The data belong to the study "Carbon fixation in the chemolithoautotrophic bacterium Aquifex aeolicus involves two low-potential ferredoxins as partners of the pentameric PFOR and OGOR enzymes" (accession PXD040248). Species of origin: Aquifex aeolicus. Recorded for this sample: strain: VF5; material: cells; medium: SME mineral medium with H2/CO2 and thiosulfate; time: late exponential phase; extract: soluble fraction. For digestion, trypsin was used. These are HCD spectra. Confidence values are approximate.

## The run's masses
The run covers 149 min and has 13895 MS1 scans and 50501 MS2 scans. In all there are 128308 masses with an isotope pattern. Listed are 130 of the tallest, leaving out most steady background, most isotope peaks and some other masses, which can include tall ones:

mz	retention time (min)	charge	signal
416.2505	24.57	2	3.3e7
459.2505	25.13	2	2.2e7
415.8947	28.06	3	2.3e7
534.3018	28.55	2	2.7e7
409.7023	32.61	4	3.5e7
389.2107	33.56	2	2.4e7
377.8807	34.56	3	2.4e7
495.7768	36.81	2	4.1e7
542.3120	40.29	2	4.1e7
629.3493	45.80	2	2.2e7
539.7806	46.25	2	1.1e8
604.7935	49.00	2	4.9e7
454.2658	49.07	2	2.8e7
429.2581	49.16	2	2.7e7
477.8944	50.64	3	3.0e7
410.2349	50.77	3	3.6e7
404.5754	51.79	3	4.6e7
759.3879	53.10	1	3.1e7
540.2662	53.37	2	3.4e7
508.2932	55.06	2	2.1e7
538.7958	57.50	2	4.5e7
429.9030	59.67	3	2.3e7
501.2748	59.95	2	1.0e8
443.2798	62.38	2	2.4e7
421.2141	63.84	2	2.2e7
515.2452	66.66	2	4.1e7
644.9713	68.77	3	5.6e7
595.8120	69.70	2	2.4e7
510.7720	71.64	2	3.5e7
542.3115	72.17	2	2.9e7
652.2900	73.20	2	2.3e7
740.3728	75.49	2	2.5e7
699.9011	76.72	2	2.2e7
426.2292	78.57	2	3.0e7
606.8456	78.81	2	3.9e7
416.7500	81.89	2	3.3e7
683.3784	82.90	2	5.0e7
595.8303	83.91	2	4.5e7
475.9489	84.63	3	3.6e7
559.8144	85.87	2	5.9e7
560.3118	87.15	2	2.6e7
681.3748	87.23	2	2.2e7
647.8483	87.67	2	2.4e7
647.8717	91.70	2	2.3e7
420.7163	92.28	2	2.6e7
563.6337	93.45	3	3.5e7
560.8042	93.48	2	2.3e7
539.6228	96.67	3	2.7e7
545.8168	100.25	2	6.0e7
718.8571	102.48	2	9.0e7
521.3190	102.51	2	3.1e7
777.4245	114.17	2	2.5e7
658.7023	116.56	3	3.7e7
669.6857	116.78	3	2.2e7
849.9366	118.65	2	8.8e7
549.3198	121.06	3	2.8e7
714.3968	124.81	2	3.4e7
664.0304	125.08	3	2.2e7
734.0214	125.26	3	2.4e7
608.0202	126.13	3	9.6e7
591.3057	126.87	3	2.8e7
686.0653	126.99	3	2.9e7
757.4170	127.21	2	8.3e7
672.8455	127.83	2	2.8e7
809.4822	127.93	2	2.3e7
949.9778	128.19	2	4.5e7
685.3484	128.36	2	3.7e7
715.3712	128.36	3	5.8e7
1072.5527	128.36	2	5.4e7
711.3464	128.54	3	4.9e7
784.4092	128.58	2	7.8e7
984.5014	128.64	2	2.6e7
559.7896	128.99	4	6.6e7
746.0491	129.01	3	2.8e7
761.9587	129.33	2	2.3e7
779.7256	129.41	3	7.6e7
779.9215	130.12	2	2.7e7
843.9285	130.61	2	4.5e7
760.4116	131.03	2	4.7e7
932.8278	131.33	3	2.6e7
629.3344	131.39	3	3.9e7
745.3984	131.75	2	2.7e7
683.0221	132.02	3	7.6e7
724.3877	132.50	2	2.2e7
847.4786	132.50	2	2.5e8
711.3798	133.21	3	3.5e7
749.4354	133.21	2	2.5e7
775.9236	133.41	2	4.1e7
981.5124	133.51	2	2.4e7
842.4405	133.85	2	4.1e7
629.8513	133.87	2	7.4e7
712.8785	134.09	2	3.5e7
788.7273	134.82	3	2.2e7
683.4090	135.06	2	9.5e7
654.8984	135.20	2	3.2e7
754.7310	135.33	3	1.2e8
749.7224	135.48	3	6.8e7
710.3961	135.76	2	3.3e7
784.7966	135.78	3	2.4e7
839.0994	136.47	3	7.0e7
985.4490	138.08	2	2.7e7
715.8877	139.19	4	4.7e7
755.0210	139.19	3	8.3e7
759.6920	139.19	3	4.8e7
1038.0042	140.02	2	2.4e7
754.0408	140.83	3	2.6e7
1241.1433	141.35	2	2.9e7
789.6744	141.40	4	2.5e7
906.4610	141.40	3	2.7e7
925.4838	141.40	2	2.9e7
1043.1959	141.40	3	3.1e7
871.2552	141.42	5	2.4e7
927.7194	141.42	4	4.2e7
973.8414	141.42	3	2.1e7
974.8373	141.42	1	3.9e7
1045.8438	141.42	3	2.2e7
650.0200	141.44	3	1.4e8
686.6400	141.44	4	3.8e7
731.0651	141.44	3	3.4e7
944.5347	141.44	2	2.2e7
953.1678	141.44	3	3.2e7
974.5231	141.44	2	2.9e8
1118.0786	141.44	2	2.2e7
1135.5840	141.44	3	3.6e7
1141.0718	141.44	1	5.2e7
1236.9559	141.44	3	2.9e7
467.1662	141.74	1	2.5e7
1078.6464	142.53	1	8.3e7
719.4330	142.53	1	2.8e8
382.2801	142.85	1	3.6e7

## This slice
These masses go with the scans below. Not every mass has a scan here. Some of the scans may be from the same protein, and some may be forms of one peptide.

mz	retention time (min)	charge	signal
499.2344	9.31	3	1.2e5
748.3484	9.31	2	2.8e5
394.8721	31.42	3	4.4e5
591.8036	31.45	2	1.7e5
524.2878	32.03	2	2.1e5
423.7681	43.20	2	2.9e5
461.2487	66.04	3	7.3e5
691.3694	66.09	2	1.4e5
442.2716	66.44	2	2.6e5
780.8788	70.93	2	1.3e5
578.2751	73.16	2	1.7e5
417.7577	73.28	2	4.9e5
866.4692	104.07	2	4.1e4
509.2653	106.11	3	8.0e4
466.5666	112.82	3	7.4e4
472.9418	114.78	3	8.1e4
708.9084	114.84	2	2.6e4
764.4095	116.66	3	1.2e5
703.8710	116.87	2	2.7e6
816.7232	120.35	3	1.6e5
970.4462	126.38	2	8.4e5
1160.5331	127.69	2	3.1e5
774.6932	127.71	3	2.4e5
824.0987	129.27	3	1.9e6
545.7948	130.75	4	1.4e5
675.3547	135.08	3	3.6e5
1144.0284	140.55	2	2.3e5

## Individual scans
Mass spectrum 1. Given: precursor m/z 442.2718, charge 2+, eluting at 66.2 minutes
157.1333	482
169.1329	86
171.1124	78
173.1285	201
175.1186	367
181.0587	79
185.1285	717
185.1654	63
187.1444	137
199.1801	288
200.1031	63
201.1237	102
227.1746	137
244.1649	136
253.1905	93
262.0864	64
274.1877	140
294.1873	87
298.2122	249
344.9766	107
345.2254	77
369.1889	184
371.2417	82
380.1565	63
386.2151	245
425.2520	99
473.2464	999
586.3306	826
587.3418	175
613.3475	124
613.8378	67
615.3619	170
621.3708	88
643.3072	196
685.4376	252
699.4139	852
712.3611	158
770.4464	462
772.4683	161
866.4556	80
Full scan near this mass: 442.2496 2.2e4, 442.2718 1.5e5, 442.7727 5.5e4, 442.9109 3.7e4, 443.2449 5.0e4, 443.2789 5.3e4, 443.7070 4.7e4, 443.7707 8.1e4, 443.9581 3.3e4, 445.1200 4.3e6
Interpretation: LALLSPNR
How sure: 99%
Protein: Molybdopterin-guainine dinucleotide biosynthesis protein B (mobB, O67345)
Ions assigned:
157.1333	482	a2
169.1329	86	none
171.1124	78	none
173.1285	201	int(LS-CO)
175.1186	367	y1
181.0587	79	none
185.1285	717	b2
185.1654	63	none
187.1444	137	none
199.1801	288	int(LL-CO)
200.1031	63	none
201.1237	102	int(LS)
227.1746	137	int(LL)
244.1649	136	none
253.1905	93	none
262.0864	64	none
274.1877	140	none
294.1873	87	none
298.2122	249	b3
344.9766	107	none
345.2254	77	none
369.1889	184	y3-NH3
371.2417	82	none
380.1565	63	none
386.2151	245	y3
425.2520	99	none
473.2464	999	y4
586.3306	826	y5
587.3418	175	none
613.3475	124	none
613.8378	67	none
615.3619	170	none
621.3708	88	none
643.3072	196	none
685.4376	252	none
699.4139	852	y6
712.3611	158	none
770.4464	462	y7
772.4683	161	none
866.4556	80	none

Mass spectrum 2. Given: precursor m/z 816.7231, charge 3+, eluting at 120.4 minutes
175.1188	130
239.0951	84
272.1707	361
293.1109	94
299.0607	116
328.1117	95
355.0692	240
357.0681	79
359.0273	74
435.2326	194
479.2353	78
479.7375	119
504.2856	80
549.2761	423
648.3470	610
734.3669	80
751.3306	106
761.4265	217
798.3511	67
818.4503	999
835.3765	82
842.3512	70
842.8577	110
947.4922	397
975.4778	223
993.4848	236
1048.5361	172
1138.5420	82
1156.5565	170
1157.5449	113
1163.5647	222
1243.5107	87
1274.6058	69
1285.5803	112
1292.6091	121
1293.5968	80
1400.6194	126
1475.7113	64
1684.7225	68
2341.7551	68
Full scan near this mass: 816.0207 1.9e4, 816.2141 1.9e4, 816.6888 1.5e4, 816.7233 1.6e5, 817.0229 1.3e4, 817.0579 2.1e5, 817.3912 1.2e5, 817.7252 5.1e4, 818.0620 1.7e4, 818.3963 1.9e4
Interpretation: KFLDETGTTYEDTEGLVNYPR
How sure: 99%
Protein: Uncharacterized protein (aq_1630, O67552)
Ions assigned:
175.1188	130	y1
239.0951	84	none
272.1707	361	y2
293.1109	94	int(YE)
299.0607	116	none
328.1117	95	none
355.0692	240	none
357.0681	79	none
359.0273	74	none
435.2326	194	y3
479.2353	78	none
479.7375	119	none
504.2856	80	b4
549.2761	423	y4
648.3470	610	y5
734.3669	80	b6
751.3306	106	b13++
761.4265	217	y6
798.3511	67	none
818.4503	999	y7
835.3765	82	none
842.3512	70	none
842.8577	110	none
947.4922	397	y8
975.4778	223	b9-H2O
993.4848	236	b9
1048.5361	172	y9
1138.5420	82	b10-H2O
1156.5565	170	b10
1157.5449	113	none
1163.5647	222	y10
1243.5107	87	none
1274.6058	69	y11-H2O
1285.5803	112	b11
1292.6091	121	y11
1293.5968	80	none
1400.6194	126	b12
1475.7113	64	none
1684.7225	68	none
2341.7551	68	none

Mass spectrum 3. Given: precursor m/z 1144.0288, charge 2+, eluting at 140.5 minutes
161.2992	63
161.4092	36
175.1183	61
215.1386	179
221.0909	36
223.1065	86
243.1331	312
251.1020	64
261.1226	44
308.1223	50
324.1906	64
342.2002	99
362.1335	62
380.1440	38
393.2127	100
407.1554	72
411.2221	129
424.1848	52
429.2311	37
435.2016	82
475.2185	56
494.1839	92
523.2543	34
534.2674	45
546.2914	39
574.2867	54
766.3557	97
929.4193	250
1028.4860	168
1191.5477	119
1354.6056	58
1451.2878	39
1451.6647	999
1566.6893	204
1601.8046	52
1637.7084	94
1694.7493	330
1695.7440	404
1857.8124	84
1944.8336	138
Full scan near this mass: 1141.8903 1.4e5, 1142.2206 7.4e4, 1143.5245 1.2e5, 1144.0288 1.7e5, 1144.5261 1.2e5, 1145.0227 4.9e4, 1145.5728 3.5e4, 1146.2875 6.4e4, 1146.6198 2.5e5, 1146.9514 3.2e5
Interpretation: ELVSYGADPYYVYTMVMER isolated at M+1
How sure: 99%
Protein: Uncharacterized protein (aq_1630, O67552)
Ions assigned:
161.2992	63	none
161.4092	36	none
175.1183	61	y1
215.1386	179	a2
221.0909	36	int(YG)
223.1065	86	int(SY-CO)
243.1331	312	b2
251.1020	64	int(SY)
261.1226	44	int(PY)
308.1223	50	int(SYG)
324.1906	64	b3-H2O
342.2002	99	b3
362.1335	62	none
380.1440	38	none
393.2127	100	none
407.1554	72	int(YGAD)
411.2221	129	b4-H2O
424.1848	52	int(PYY)
429.2311	37	b4
435.2016	82	y3
475.2185	56	none
494.1839	92	none
523.2543	34	int(PYYV)
534.2674	45	y4
546.2914	39	none
574.2867	54	b5-H2O
766.3557	97	y6
929.4193	250	y7
1028.4860	168	y8
1191.5477	119	y9
1354.6056	58	y10
1451.2878	39	none
1451.6647	999	y11
1566.6893	204	y12
1601.8046	52	none
1637.7084	94	none
1694.7493	330	y14
1695.7440	404	y14 13C
1857.8124	84	y15
1944.8336	138	y16

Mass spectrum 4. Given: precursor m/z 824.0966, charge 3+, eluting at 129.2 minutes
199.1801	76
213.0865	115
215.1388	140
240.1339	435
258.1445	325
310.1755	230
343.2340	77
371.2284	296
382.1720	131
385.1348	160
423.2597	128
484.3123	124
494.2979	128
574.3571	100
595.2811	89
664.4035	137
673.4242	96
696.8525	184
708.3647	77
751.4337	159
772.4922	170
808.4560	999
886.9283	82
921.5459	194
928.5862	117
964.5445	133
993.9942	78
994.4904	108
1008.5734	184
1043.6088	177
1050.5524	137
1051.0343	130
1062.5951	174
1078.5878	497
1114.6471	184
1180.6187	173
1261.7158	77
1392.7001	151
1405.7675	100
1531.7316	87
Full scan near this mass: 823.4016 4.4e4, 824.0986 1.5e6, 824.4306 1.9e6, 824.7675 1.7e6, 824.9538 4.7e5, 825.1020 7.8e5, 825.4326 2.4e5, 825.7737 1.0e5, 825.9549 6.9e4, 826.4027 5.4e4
Interpretation: GSILILTHENPDGDSLGSGLALYK
How sure: 99%
Protein: Uncharacterized protein (aq_1630, O67552)
Ions assigned:
199.1801	76	none
213.0865	115	int(PD)
215.1388	140	int(LT)
240.1339	435	b3-H2O
258.1445	325	b3
310.1755	230	y2
343.2340	77	a4
371.2284	296	b4
382.1720	131	none
385.1348	160	int(PDGD)
423.2597	128	y3
484.3123	124	b5
494.2979	128	y4
574.3571	100	none
595.2811	89	none
664.4035	137	y6
673.4242	96	none
696.8525	184	y14++
708.3647	77	none
751.4337	159	y7
772.4922	170	none
808.4560	999	y8
886.9283	82	y17++
921.5459	194	y9
928.5862	117	none
964.5445	133	b9
993.9942	78	y19++
994.4904	108	y19++ 13C
1008.5734	184	y10
1043.6088	177	none
1050.5524	137	none
1051.0343	130	none
1062.5951	174	none
1078.5878	497	b10
1114.6471	184	none
1180.6187	173	y12
1261.7158	77	none
1392.7001	151	y14
1405.7675	100	none
1531.7316	87	b15-H2O
Apparently also in the isolation window: EIGSFADGVVVGSALVK (2+), giving y6 574.3571, y7 673.4242, y8 772.4922, y10 928.5862, y11 1043.6088, y12 1114.6471, y13 1261.7158, y15 1405.7675

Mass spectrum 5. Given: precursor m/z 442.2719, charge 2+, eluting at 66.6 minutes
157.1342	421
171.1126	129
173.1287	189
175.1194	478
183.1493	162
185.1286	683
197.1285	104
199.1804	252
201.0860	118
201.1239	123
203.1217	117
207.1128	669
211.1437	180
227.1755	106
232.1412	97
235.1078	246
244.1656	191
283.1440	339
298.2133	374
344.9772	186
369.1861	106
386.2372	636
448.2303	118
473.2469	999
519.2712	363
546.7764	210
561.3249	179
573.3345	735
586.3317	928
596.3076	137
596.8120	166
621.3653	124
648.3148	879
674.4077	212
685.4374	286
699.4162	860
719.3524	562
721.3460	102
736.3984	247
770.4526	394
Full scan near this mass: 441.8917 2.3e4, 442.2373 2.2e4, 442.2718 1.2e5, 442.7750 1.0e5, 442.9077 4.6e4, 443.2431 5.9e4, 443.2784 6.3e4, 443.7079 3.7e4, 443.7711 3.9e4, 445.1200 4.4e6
The same precursor as scan 1 and at about the same time. Recurring here: scan 1's b2, b3, y1, y4, y5, y6 and y7.
Interpretation: LALLSPNR
How sure: 99%
Protein: Molybdopterin-guainine dinucleotide biosynthesis protein B (mobB, O67345)
Ions assigned:
157.1342	421	a2
171.1126	129	none
173.1287	189	none
175.1194	478	y1
183.1493	162	none
185.1286	683	b2
197.1285	104	none
199.1804	252	none
201.0860	118	none
201.1239	123	none
203.1217	117	none
207.1128	669	none
211.1437	180	none
227.1755	106	none
232.1412	97	none
235.1078	246	none
244.1656	191	none
283.1440	339	none
298.2133	374	b3
344.9772	186	none
369.1861	106	y3-NH3
386.2372	636	none
448.2303	118	none
473.2469	999	y4
519.2712	363	none
546.7764	210	none
561.3249	179	none
573.3345	735	none
586.3317	928	y5
596.3076	137	none
596.8120	166	none
621.3653	124	none
648.3148	879	none
674.4077	212	none
685.4374	286	none
699.4162	860	y6
719.3524	562	none
721.3460	102	none
736.3984	247	none
770.4526	394	y7

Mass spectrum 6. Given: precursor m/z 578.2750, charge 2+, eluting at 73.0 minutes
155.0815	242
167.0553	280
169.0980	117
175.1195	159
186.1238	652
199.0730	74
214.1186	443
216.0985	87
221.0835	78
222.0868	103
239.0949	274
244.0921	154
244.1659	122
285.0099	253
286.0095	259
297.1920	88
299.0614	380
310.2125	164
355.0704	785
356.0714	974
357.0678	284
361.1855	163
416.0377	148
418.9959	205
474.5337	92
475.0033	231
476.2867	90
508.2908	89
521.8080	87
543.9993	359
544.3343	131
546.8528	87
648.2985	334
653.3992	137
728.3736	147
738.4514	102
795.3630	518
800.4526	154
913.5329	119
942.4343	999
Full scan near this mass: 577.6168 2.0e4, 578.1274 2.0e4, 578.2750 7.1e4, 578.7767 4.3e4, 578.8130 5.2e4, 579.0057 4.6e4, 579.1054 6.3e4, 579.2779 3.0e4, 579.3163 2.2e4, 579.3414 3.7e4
Interpretation: NVFFGSEAER
How sure: 90%
Protein: DUF1122 domain-containing protein (aq_1966, O67778)
Ions assigned:
155.0815	242	none
167.0553	280	none
169.0980	117	none
175.1195	159	y1
186.1238	652	a2
199.0730	74	none
214.1186	443	b2
216.0985	87	none
221.0835	78	none
222.0868	103	none
239.0949	274	none
244.0921	154	none
244.1659	122	none
285.0099	253	none
286.0095	259	none
297.1920	88	none
299.0614	380	none
310.2125	164	none
355.0704	785	none
356.0714	974	none
357.0678	284	none
361.1855	163	b3
416.0377	148	none
418.9959	205	none
474.5337	92	none
475.0033	231	none
476.2867	90	none
508.2908	89	none
521.8080	87	none
543.9993	359	none
544.3343	131	none
546.8528	87	none
648.2985	334	y6
653.3992	137	none
728.3736	147	none
738.4514	102	none
795.3630	518	y7
800.4526	154	none
913.5329	119	none
942.4343	999	y8

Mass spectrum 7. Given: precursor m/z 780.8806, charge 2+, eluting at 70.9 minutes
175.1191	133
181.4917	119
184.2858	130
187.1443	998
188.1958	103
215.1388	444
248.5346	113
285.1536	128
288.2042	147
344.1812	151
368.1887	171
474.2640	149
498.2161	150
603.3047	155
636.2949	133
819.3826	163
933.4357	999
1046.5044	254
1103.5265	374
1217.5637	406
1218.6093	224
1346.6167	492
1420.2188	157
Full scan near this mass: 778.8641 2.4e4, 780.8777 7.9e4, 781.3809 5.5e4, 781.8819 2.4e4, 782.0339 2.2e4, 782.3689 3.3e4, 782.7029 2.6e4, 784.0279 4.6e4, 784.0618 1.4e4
Interpretation: TLENGINSEEGEIR
How sure: 99%
Protein: DUF1122 domain-containing protein (aq_1966, O67778)
Ions assigned:
175.1191	133	y1
181.4917	119	none
184.2858	130	none
187.1443	998	a2
188.1958	103	none
215.1388	444	b2
248.5346	113	none
285.1536	128	int(NGI)
288.2042	147	y2
344.1812	151	b3
368.1887	171	none
474.2640	149	y4
498.2161	150	b5-NH3
603.3047	155	y5
636.2949	133	none
819.3826	163	y7
933.4357	999	y8
1046.5044	254	y9
1103.5265	374	y10
1217.5637	406	y11
1218.6093	224	none
1346.6167	492	y12
1420.2188	157	none

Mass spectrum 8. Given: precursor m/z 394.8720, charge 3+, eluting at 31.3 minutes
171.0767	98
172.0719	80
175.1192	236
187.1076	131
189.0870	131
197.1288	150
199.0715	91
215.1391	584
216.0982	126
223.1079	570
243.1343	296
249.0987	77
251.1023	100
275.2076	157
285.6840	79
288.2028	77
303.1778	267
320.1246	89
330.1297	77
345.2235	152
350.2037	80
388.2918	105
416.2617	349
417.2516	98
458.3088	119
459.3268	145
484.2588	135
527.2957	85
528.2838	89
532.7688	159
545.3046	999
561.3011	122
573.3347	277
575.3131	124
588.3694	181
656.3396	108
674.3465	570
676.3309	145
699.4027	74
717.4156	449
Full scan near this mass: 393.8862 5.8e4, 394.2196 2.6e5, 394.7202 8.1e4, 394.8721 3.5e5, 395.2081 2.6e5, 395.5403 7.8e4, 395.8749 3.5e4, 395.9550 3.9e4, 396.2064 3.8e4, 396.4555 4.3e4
Interpretation: TNSYEEALKK
How sure: 99%
Protein: Uncharacterized protein (aq_1630, O67552)
Ions assigned:
171.0767	98	none
172.0719	80	none
175.1192	236	none
187.1076	131	none
189.0870	131	none
197.1288	150	none
199.0715	91	b2-NH3
215.1391	584	none
216.0982	126	b2
223.1079	570	none
243.1343	296	none
249.0987	77	none
251.1023	100	none
275.2076	157	y2
285.6840	79	y5-H2O++
288.2028	77	none
303.1778	267	none
320.1246	89	none
330.1297	77	int(EEA)
345.2235	152	none
350.2037	80	y6-H2O++
388.2918	105	y3
416.2617	349	none
417.2516	98	none
458.3088	119	none
459.3268	145	y4
484.2588	135	y8++
527.2957	85	none
528.2838	89	none
532.7688	159	y9-NH3++
545.3046	999	none
561.3011	122	none
573.3347	277	none
575.3131	124	none
588.3694	181	y5
656.3396	108	none
674.3465	570	none
676.3309	145	none
699.4027	74	y6-H2O
717.4156	449	y6

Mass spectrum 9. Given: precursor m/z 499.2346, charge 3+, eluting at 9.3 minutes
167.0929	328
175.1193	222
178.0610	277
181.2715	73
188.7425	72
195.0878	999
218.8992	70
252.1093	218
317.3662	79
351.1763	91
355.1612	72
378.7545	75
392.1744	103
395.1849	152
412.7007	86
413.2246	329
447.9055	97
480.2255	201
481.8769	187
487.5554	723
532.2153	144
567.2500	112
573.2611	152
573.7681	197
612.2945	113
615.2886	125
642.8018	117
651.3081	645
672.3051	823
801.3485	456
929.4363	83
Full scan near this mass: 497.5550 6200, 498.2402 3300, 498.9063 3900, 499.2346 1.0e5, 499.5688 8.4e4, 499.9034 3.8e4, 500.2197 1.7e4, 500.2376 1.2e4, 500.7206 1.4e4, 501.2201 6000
Interpretation: GHGVTDKEGSDTHR
How sure: 99%
Protein: Molybdopterin-guainine dinucleotide biosynthesis protein B (mobB, O67345)
Ions assigned:
167.0929	328	a2
175.1193	222	y1
178.0610	277	none
181.2715	73	none
188.7425	72	none
195.0878	999	b2
218.8992	70	none
252.1093	218	b3
317.3662	79	none
351.1763	91	b4
355.1612	72	none
378.7545	75	none
392.1744	103	y7-H2O++
395.1849	152	none
412.7007	86	b8++
413.2246	329	y3
447.9055	97	none
480.2255	201	y13+++
481.8769	187	none
487.5554	723	none
532.2153	144	none
567.2500	112	b6
573.2611	152	y10++
573.7681	197	y10++ 13C
612.2945	113	none
615.2886	125	y5
642.8018	117	y12-NH3++
651.3081	645	y12++
672.3051	823	y6
801.3485	456	y7
929.4363	83	y8

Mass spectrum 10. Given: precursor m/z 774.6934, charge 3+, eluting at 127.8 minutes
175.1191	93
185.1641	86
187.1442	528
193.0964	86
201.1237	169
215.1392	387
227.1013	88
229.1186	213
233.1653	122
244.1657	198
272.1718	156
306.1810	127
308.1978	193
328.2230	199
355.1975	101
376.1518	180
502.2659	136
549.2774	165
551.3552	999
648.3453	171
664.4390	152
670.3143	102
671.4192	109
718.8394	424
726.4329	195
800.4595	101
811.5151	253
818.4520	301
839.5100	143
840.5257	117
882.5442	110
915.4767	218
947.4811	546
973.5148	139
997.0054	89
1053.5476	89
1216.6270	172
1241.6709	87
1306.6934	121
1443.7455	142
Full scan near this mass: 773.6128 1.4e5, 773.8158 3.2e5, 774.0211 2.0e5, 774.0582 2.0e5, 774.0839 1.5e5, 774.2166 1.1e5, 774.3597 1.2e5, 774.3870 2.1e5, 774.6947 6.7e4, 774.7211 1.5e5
Interpretation: FLDETGTTYEDTEGLVNYPR isolated at M+2
How sure: 90%
Protein: Uncharacterized protein (aq_1630, O67552)
Ions assigned:
175.1191	93	y1
185.1641	86	none
187.1442	528	none
193.0964	86	none
201.1237	169	none
215.1392	387	none
227.1013	88	none
229.1186	213	none
233.1653	122	a2
244.1657	198	none
272.1718	156	y2
306.1810	127	none
308.1978	193	none
328.2230	199	none
355.1975	101	none
376.1518	180	none
502.2659	136	none
549.2774	165	y4
551.3552	999	none
648.3453	171	y5
664.4390	152	none
670.3143	102	none
671.4192	109	none
718.8394	424	none
726.4329	195	none
800.4595	101	none
811.5151	253	none
818.4520	301	y7
839.5100	143	none
840.5257	117	none
882.5442	110	none
915.4767	218	none
947.4811	546	none
973.5148	139	none
997.0054	89	none
1053.5476	89	none
1216.6270	172	none
1241.6709	87	none
1306.6934	121	none
1443.7455	142	none

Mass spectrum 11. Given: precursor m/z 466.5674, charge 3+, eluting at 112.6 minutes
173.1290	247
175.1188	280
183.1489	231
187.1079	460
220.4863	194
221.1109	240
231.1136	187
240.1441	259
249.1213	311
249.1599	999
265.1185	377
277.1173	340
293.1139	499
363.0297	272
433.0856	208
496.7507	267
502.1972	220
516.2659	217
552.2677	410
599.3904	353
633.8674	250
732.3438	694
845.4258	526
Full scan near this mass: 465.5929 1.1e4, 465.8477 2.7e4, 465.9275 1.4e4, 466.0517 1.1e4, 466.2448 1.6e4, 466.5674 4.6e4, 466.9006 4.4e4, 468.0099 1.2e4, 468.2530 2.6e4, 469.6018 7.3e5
Interpretation: LYEFLSEHFGR
How sure: 90%
Protein: DUF1122 domain-containing protein (aq_1966, O67778)
Ions assigned:
173.1290	247	none
175.1188	280	y1
183.1489	231	none
187.1079	460	none
220.4863	194	none
221.1109	240	none
231.1136	187	none
240.1441	259	none
249.1213	311	int(EF-CO)
249.1599	999	a2
265.1185	377	int(YE-CO)
277.1173	340	int(EF)
293.1139	499	int(YE)
363.0297	272	none
433.0856	208	none
496.7507	267	y8++
502.1972	220	none
516.2659	217	y4
552.2677	410	y9-H2O++
599.3904	353	none
633.8674	250	none
732.3438	694	y6
845.4258	526	y7

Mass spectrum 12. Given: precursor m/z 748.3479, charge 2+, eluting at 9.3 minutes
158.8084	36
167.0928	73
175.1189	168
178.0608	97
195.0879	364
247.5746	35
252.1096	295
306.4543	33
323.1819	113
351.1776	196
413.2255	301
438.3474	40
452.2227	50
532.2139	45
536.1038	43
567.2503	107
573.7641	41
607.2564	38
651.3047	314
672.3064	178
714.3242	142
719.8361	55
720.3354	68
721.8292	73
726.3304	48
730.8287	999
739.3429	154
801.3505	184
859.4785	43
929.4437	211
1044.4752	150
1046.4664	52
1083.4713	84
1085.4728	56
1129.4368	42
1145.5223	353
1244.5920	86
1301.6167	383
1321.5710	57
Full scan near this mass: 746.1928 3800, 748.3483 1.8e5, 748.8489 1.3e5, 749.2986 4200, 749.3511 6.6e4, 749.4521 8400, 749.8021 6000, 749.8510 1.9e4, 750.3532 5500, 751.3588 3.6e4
The same neutral mass as scan 9, at another charge and at about the same time. The peaks in common include that scan's b4, b6, y1, y3, y6, y7, y8 and y12++.
Interpretation: GHGVTDKEGSDTHR
How sure: 99%
Protein: Molybdopterin-guainine dinucleotide biosynthesis protein B (mobB, O67345)
Ions assigned:
158.8084	36	none
167.0928	73	a2
175.1189	168	y1
178.0608	97	none
195.0879	364	b2
247.5746	35	none
252.1096	295	b3
306.4543	33	none
323.1819	113	a4
351.1776	196	b4
413.2255	301	y3
438.3474	40	none
452.2227	50	b5
532.2139	45	none
536.1038	43	none
567.2503	107	b6
573.7641	41	none
607.2564	38	none
651.3047	314	y12++
672.3064	178	y6
714.3242	142	none
719.8361	55	y13++
720.3354	68	y13++ 13C
721.8292	73	none
726.3304	48	none
730.8287	999	none
739.3429	154	prec-H2O++
801.3505	184	y7
859.4785	43	none
929.4437	211	y8
1044.4752	150	y9
1046.4664	52	none
1083.4713	84	b11
1085.4728	56	none
1129.4368	42	none
1145.5223	353	y10
1244.5920	86	y11
1301.6167	383	y12
1321.5710	57	b13

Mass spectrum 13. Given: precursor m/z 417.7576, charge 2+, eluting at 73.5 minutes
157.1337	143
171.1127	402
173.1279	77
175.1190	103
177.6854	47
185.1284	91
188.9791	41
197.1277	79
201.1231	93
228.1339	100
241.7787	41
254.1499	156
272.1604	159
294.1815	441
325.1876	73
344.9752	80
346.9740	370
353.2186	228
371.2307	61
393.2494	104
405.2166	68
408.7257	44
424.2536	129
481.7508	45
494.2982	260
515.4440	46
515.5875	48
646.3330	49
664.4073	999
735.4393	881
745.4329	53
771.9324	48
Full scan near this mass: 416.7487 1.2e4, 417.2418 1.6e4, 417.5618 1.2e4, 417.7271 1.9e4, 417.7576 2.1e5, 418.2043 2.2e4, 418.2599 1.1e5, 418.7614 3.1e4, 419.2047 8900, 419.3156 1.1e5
Interpretation: VAGITVFK
How sure: 99%
Protein: Uncharacterized protein (aq_1630, O67552)
Ions assigned:
157.1337	143	none
171.1127	402	b2
173.1279	77	int(TV-CO)
175.1190	103	none
177.6854	47	none
185.1284	91	none
188.9791	41	none
197.1277	79	none
201.1231	93	int(TV)
228.1339	100	b3
241.7787	41	none
254.1499	156	int(GIT-H2O)
272.1604	159	int(GIT)
294.1815	441	y2
325.1876	73	none
344.9752	80	none
346.9740	370	none
353.2186	228	none
371.2307	61	int(GITV)
393.2494	104	y3
405.2166	68	none
408.7257	44	none
424.2536	129	b5-H2O
481.7508	45	none
494.2982	260	y4
515.4440	46	none
515.5875	48	none
646.3330	49	none
664.4073	999	y6
735.4393	881	y7
745.4329	53	none
771.9324	48	none

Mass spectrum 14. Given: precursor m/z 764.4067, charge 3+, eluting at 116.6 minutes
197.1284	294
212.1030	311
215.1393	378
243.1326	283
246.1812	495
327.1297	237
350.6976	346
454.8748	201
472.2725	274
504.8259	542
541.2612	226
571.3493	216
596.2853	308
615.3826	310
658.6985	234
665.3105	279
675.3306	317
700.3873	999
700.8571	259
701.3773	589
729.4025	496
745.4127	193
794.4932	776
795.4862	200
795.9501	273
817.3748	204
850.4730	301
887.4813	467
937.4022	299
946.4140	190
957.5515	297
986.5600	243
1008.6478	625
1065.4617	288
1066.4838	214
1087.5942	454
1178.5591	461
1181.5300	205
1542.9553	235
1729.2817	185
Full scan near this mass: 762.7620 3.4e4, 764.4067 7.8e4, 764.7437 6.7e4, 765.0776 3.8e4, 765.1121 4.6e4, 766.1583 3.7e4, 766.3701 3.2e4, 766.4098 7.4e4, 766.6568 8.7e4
Interpretation: no reliable match

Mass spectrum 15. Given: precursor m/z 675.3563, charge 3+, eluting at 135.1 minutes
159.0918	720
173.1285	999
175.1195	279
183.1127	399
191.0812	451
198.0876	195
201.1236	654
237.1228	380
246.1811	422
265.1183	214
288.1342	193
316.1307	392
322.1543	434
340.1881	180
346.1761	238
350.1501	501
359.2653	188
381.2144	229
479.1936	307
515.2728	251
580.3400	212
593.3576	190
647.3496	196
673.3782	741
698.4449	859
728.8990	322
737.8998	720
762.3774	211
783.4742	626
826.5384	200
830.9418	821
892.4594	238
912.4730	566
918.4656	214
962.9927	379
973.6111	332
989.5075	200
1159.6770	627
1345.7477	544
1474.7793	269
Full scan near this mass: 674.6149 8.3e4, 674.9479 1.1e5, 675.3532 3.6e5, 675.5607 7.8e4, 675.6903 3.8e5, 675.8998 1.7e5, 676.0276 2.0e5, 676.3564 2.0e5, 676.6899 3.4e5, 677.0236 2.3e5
Interpretation: VTYWEWGEFKPLEIVK
How sure: 99%
Protein: Molybdopterin-guainine dinucleotide biosynthesis protein B (mobB, O67345)
Ions assigned:
159.0918	720	imm. W
173.1285	999	a2
175.1195	279	none
183.1127	399	b2-H2O
191.0812	451	none
198.0876	195	none
201.1236	654	b2
237.1228	380	int(TY-CO)
246.1811	422	y2
265.1183	214	int(TY)
288.1342	193	int(WE-CO)
316.1307	392	int(WE)
322.1543	434	int(YW-CO)
340.1881	180	int(PLE)
346.1761	238	b3-H2O
350.1501	501	int(YW)
359.2653	188	y3
381.2144	229	none
479.1936	307	int(YWE)
515.2728	251	none
580.3400	212	y10++
593.3576	190	none
647.3496	196	none
673.3782	741	y11++
698.4449	859	y6
728.8990	322	y12-H2O++
737.8998	720	y12++
762.3774	211	none
783.4742	626	none
826.5384	200	y7
830.9418	821	y13++
892.4594	238	none
912.4730	566	y14++
918.4656	214	none
962.9927	379	y15++
973.6111	332	y8
989.5075	200	none
1159.6770	627	y10
1345.7477	544	y11
1474.7793	269	y12

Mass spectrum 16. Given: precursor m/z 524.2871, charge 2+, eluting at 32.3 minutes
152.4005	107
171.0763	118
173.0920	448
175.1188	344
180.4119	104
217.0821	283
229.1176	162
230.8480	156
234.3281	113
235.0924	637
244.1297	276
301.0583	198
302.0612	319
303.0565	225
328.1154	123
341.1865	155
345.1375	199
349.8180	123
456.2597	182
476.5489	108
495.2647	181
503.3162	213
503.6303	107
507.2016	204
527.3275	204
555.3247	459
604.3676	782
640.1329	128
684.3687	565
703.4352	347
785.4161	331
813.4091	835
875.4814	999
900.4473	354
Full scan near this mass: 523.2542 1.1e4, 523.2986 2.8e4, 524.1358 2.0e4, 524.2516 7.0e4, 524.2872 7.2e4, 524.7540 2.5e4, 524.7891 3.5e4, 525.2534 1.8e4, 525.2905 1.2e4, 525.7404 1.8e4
Interpretation: none found
Several fragments fit a peptide of similar m/z: RGEIVEESE (2+), giving y2 235.0924, b4 456.2597, b5 555.3247, b6 684.3687, b7 813.4091, b8 900.4473

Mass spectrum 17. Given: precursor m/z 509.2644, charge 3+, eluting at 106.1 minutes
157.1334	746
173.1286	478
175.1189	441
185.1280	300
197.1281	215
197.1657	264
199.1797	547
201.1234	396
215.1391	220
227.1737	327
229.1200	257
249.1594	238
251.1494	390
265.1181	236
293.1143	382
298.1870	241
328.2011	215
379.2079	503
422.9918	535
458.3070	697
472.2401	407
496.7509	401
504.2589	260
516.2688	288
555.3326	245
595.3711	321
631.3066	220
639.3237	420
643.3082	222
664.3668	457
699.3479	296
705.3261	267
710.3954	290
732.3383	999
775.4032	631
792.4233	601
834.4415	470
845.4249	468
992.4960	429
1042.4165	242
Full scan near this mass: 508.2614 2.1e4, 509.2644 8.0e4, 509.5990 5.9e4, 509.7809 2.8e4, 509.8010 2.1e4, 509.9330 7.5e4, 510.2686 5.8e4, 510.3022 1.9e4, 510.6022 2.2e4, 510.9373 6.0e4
Compared with scan 11, the neutral mass is about 128.09 Da heavier. Recurring here: that scan's y1, y4, y6, y7 and y8++.
Interpretation: KLYEFLSEHFGR
How sure: 99%
Protein: DUF1122 domain-containing protein (aq_1966, O67778)
Ions assigned:
157.1334	746	none
173.1286	478	none
175.1189	441	y1
185.1280	300	none
197.1281	215	none
197.1657	264	none
199.1797	547	none
201.1234	396	none
215.1391	220	none
227.1737	327	none
229.1200	257	none
249.1594	238	none
251.1494	390	none
265.1181	236	none
293.1143	382	none
298.1870	241	none
328.2011	215	none
379.2079	503	y3
422.9918	535	none
458.3070	697	none
472.2401	407	none
496.7509	401	y8++
504.2589	260	none
516.2688	288	y4
555.3326	245	none
595.3711	321	none
631.3066	220	none
639.3237	420	none
643.3082	222	none
664.3668	457	none
699.3479	296	y11++
705.3261	267	none
710.3954	290	none
732.3383	999	y6
775.4032	631	none
792.4233	601	none
834.4415	470	none
845.4249	468	y7
992.4960	429	y8
1042.4165	242	none

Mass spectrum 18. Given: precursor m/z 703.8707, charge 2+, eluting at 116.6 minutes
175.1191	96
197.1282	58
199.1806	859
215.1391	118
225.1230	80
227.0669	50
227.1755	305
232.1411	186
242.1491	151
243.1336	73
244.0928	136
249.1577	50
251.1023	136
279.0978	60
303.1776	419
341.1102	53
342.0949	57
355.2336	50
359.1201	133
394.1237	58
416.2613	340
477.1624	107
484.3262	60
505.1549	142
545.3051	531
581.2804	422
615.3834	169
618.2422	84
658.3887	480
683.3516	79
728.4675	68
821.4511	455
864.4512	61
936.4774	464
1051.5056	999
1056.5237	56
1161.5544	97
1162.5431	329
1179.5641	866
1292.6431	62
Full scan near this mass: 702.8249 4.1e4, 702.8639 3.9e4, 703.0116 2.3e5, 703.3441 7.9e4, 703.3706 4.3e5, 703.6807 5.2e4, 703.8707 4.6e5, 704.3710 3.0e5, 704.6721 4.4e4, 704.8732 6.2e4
Interpretation: no reliable match
Several fragments fit a peptide of similar m/z: LLQDDYLEIAGR (2+), giving y1 175.1191, b2 227.1755, y2 232.1411, y3 303.1776, b3 355.2336, y4 416.2613, y5 545.3051, y6 658.3887, y7 821.4511, y8 936.4774, y9 1051.5056, y10 1179.5641, y11 1292.6431

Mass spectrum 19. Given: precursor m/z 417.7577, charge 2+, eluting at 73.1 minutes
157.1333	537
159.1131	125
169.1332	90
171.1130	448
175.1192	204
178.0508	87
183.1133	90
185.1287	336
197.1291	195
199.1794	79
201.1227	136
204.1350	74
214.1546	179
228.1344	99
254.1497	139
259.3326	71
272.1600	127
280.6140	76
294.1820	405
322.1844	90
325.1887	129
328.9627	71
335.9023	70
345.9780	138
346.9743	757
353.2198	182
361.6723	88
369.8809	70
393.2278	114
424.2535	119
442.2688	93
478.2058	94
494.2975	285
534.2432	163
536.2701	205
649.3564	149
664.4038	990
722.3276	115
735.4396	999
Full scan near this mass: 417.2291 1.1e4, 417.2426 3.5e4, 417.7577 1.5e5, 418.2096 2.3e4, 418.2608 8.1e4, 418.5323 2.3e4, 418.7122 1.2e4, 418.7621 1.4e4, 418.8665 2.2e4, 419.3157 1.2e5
The same precursor as scan 13 and at about the same time. The peaks in common include that scan's b2, b3, y2, y4, y6 and y7.
Interpretation: VAGITVFK
How sure: 99%
Protein: Uncharacterized protein (aq_1630, O67552)
Ions assigned:
157.1333	537	none
159.1131	125	none
169.1332	90	none
171.1130	448	b2
175.1192	204	none
178.0508	87	none
183.1133	90	int(TV-H2O)
185.1287	336	none
197.1291	195	none
199.1794	79	none
201.1227	136	int(TV)
204.1350	74	none
214.1546	179	none
228.1344	99	b3
254.1497	139	int(GIT-H2O)
259.3326	71	none
272.1600	127	int(GIT)
280.6140	76	none
294.1820	405	y2
322.1844	90	none
325.1887	129	none
328.9627	71	none
335.9023	70	none
345.9780	138	none
346.9743	757	none
353.2198	182	none
361.6723	88	none
369.8809	70	none
393.2278	114	none
424.2535	119	b5-H2O
442.2688	93	b5
478.2058	94	none
494.2975	285	y4
534.2432	163	none
536.2701	205	none
649.3564	149	none
664.4038	990	y6
722.3276	115	none
735.4396	999	y7

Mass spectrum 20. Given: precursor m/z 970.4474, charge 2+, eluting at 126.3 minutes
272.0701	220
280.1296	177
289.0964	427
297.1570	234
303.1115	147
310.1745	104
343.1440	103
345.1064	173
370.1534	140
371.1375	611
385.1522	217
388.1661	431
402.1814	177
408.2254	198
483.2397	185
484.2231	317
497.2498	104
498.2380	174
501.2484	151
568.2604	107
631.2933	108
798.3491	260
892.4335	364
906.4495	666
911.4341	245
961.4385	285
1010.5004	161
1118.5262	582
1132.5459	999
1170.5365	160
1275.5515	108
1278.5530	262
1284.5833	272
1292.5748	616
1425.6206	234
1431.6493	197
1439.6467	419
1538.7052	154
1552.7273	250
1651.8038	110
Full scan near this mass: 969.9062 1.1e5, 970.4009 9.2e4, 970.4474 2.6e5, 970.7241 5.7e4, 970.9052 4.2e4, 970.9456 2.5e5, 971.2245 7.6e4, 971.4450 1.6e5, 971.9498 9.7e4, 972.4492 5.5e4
Interpretation: no confident match
Several fragments fit a peptide of similar m/z: GGDDYFNC[Carbamidomethyl]VLTEEEYK (2+), giving y2 310.1745, b4 345.1064, y4 568.2604, y6 798.3491, y7 911.4341, y8 1010.5004, y9 1170.5365, y10 1284.5833, y11 1431.6493

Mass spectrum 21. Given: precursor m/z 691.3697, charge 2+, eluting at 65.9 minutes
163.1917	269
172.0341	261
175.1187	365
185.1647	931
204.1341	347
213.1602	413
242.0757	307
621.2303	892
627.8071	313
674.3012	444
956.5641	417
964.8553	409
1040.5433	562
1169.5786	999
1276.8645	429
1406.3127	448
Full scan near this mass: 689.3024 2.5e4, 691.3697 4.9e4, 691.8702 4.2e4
Interpretation: VLETLQLHEDGK
How sure: 90%
Protein: Uncharacterized protein (aq_1630, O67552)
Ions assigned:
163.1917	269	none
172.0341	261	none
175.1187	365	none
185.1647	931	a2
204.1341	347	y2
213.1602	413	b2
242.0757	307	none
621.2303	892	none
627.8071	313	none
674.3012	444	none
956.5641	417	none
964.8553	409	none
1040.5433	562	y9
1169.5786	999	y10
1276.8645	429	none
1406.3127	448	none

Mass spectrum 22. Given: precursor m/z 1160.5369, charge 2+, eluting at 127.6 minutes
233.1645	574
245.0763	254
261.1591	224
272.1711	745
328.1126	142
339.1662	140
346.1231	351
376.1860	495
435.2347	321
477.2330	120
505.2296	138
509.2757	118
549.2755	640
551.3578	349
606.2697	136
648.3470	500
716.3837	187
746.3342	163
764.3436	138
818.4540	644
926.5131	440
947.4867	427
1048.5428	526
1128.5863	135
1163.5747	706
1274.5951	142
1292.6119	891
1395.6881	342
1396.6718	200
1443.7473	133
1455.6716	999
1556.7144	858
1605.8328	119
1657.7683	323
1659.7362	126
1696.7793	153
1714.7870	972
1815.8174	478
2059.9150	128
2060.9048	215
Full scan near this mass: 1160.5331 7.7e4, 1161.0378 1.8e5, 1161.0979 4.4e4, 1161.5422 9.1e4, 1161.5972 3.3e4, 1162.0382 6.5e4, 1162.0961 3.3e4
Against scan 2, the neutral mass is about 128.09 Da lighter. The peaks in common include that scan's y3, y4, y5, y7, y8, y9, y10 and y11. Shifted by that mass: that scan's b6 to 606.2697 (b5 here).
Interpretation: FLDETGTTYEDTEGLVNYPR
How sure: 99%
Protein: Uncharacterized protein (aq_1630, O67552)
Ions assigned:
233.1645	574	a2
245.0763	254	int(DE)
261.1591	224	b2
272.1711	745	y2
328.1126	142	int(DET-H2O)
339.1662	140	none
346.1231	351	int(DET)
376.1860	495	b3
435.2347	321	y3
477.2330	120	a4
505.2296	138	b4
509.2757	118	none
549.2755	640	y4
551.3578	349	none
606.2697	136	b5
648.3470	500	y5
716.3837	187	none
746.3342	163	b7-H2O
764.3436	138	b7
818.4540	644	y7
926.5131	440	none
947.4867	427	y8
1048.5428	526	y9
1128.5863	135	none
1163.5747	706	y10
1274.5951	142	y11-H2O
1292.6119	891	y11
1395.6881	342	none
1396.6718	200	none
1443.7473	133	none
1455.6716	999	y12
1556.7144	858	y13
1605.8328	119	none
1657.7683	323	y14
1659.7362	126	none
1696.7793	153	y15-H2O
1714.7870	972	y15
1815.8174	478	y16
2059.9150	128	y18
2060.9048	215	y18 13C

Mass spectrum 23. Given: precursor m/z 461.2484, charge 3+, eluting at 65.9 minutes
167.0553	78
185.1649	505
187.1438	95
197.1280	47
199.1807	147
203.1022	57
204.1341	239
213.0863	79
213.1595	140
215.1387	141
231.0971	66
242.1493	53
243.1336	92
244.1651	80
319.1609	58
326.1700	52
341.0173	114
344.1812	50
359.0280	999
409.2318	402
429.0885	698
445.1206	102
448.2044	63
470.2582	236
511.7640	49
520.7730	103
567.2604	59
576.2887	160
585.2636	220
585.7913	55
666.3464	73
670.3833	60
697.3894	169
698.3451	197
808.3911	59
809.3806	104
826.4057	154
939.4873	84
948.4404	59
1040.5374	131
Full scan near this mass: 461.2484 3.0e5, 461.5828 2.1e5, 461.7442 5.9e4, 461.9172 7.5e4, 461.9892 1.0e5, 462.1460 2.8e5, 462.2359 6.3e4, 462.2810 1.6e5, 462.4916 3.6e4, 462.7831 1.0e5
The same neutral mass as scan 21, in a different charge state and at about the same time. The peaks in common include that scan's b2, y2 and y9.
Interpretation: VLETLQLHEDGK
How sure: 99%
Protein: Uncharacterized protein (aq_1630, O67552)
Ions assigned:
167.0553	78	none
185.1649	505	a2
187.1438	95	none
197.1280	47	none
199.1807	147	none
203.1022	57	none
204.1341	239	y2
213.0863	79	none
213.1595	140	b2
215.1387	141	none
231.0971	66	none
242.1493	53	none
243.1336	92	none
244.1651	80	none
319.1609	58	y3
326.1700	52	int(LET-H2O)
341.0173	114	none
344.1812	50	int(LET)
359.0280	999	none
409.2318	402	none
429.0885	698	none
445.1206	102	none
448.2044	63	y4
470.2582	236	none
511.7640	49	y9-H2O++
520.7730	103	y9++
567.2604	59	none
576.2887	160	y10-H2O++
585.2636	220	y5
585.7913	55	none
666.3464	73	none
670.3833	60	none
697.3894	169	none
698.3451	197	y6
808.3911	59	y7-H2O
809.3806	104	y7-NH3
826.4057	154	y7
939.4873	84	y8
948.4404	59	none
1040.5374	131	y9

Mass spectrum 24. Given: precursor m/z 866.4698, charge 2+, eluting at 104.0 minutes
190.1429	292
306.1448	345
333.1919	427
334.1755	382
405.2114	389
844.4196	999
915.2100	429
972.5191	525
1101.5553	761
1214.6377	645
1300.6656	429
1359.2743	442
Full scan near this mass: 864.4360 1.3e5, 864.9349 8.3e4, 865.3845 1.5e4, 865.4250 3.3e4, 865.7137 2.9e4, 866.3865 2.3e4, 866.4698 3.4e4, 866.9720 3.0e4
Interpretation: VAYALIEKPEEGVWK
How sure: 99%
Protein: Uncharacterized protein (aq_1630, O67552)
Ions assigned:
190.1429	292	none
306.1448	345	int(AYA)
333.1919	427	y2
334.1755	382	b3
405.2114	389	b4
844.4196	999	y7
915.2100	429	none
972.5191	525	y8
1101.5553	761	y9
1214.6377	645	y10
1300.6656	429	b12
1359.2743	442	none

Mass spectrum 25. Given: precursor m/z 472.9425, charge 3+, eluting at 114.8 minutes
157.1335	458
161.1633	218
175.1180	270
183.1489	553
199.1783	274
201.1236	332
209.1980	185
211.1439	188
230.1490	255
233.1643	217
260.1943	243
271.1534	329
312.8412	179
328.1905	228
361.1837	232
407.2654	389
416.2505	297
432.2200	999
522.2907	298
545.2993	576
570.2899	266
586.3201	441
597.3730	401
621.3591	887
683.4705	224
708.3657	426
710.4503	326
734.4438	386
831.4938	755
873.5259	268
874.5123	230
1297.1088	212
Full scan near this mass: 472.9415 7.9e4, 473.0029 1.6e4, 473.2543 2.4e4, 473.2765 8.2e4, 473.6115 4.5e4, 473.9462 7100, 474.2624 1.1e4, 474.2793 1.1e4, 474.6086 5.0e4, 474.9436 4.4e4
Interpretation: TKENIPIVDFLK
How sure: 99%
Protein: Uncharacterized protein (aq_1630, O67552)
Ions assigned:
157.1335	458	none
161.1633	218	none
175.1180	270	none
183.1489	553	none
199.1783	274	none
201.1236	332	none
209.1980	185	none
211.1439	188	none
230.1490	255	b2
233.1643	217	none
260.1943	243	y2
271.1534	329	none
312.8412	179	none
328.1905	228	none
361.1837	232	none
407.2654	389	y3
416.2505	297	y7++
432.2200	999	none
522.2907	298	y4
545.2993	576	none
570.2899	266	none
586.3201	441	b5
597.3730	401	none
621.3591	887	y5
683.4705	224	none
708.3657	426	none
710.4503	326	none
734.4438	386	y6
831.4938	755	y7
873.5259	268	none
874.5123	230	none
1297.1088	212	none

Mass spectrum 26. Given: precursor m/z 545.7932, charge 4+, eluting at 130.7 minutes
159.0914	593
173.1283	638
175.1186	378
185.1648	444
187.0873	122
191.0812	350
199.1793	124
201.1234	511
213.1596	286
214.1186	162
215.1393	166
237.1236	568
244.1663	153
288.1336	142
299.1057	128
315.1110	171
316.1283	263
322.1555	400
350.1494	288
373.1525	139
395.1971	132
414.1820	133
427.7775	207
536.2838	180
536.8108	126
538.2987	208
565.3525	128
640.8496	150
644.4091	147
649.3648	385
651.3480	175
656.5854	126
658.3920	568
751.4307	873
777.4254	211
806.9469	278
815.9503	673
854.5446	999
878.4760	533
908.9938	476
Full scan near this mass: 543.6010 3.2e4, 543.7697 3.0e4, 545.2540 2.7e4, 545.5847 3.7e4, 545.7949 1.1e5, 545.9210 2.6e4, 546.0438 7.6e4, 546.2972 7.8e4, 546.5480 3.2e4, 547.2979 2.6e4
Against scan 15, this peptide measures about 156.10 Da heavier. Shared peaks include scan 15's b2. Shifted by that mass, divided by the ion's charge: that scan's y6 to 854.5446 (y7 here), y10++ to 658.3920 (y11++ here), y11++ to 751.4307 (y12++ here), y12++ to 815.9503 (y13++ here), y13++ to 908.9938 (y14++ here).
Interpretation: VTYWEWGEFKPLEIVKR
How sure: 99%
Protein: Molybdopterin-guainine dinucleotide biosynthesis protein B (mobB, O67345)
Ions assigned:
159.0914	593	imm. W
173.1283	638	a2
175.1186	378	y1
185.1648	444	int(IV-CO)
187.0873	122	none
191.0812	350	none
199.1793	124	none
201.1234	511	b2
213.1596	286	int(IV)
214.1186	162	none
215.1393	166	none
237.1236	568	none
244.1663	153	none
288.1336	142	int(WE-CO)
299.1057	128	none
315.1110	171	none
316.1283	263	int(WE)
322.1555	400	int(YW-CO)
350.1494	288	int(YW)
373.1525	139	int(EWG)
395.1971	132	none
414.1820	133	none
427.7775	207	y7++
536.2838	180	none
536.8108	126	none
538.2987	208	none
565.3525	128	y9++
640.8496	150	none
644.4091	147	y5
649.3648	385	none
651.3480	175	none
656.5854	126	none
658.3920	568	y11++
751.4307	873	y12++
777.4254	211	none
806.9469	278	y13-H2O++
815.9503	673	y13++
854.5446	999	y7
878.4760	533	none
908.9938	476	y14++

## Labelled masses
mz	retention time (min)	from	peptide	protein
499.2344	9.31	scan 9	GHGVTDKEGSDTHR	mobB
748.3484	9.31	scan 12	GHGVTDKEGSDTHR	mobB
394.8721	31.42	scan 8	TNSYEEALKK	Uncharacterized protein (O67552)
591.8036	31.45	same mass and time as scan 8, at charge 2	TNSYEEALKK	Uncharacterized protein (O67552)
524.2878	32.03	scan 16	unassigned	-
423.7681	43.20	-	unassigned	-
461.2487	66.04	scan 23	VLETLQLHEDGK	Uncharacterized protein (O67552)
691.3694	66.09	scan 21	VLETLQLHEDGK	Uncharacterized protein (O67552)
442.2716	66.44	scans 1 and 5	LALLSPNR	mobB
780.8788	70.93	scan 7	TLENGINSEEGEIR	DUF1122 domain-containing protein (O67778)
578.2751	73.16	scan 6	NVFFGSEAER	DUF1122 domain-containing protein (O67778)
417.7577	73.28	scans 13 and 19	VAGITVFK	Uncharacterized protein (O67552)
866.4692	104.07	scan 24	VAYALIEKPEEGVWK	Uncharacterized protein (O67552)
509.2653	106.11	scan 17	KLYEFLSEHFGR	DUF1122 domain-containing protein (O67778)
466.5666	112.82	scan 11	LYEFLSEHFGR	DUF1122 domain-containing protein (O67778)
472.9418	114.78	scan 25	TKENIPIVDFLK	Uncharacterized protein (O67552)
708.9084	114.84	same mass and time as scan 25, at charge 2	TKENIPIVDFLK	Uncharacterized protein (O67552)
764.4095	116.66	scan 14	unassigned	-
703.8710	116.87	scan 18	unassigned	-
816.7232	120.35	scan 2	KFLDETGTTYEDTEGLVNYPR	Uncharacterized protein (O67552)
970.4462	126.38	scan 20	unassigned	-
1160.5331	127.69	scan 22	FLDETGTTYEDTEGLVNYPR	Uncharacterized protein (O67552)
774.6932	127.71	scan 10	FLDETGTTYEDTEGLVNYPR isolated at M+2	Uncharacterized protein (O67552)
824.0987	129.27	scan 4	GSILILTHENPDGDSLGSGLALYK	Uncharacterized protein (O67552)
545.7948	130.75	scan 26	VTYWEWGEFKPLEIVKR	mobB
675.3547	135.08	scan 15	VTYWEWGEFKPLEIVK	mobB
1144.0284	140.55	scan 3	ELVSYGADPYYVYTMVMER isolated at M+1	Uncharacterized protein (O67552)

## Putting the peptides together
- Scans 1, 5, 9, 12, 15 and 26: 4 peptides of Molybdopterin-guainine dinucleotide biosynthesis protein B (mobB, O67345). These scans cover residues 41-54 and 62-86 of its 142 residues.
- Scans 2, 3, 4, 8, 10, 13, 19, 21, 22, 23, 24 and 25: 9 peptides of Uncharacterized protein (aq_1630, O67552). These scans cover residues 2-13, 17-40, 176-194, 206-246, 253-267 and 300-309 of its 325 residues.
- Scans 6, 7, 11 and 17: 4 peptides of DUF1122 domain-containing protein (aq_1966, O67778). These scans cover residues 10-23 and 75-96 of its 201 residues.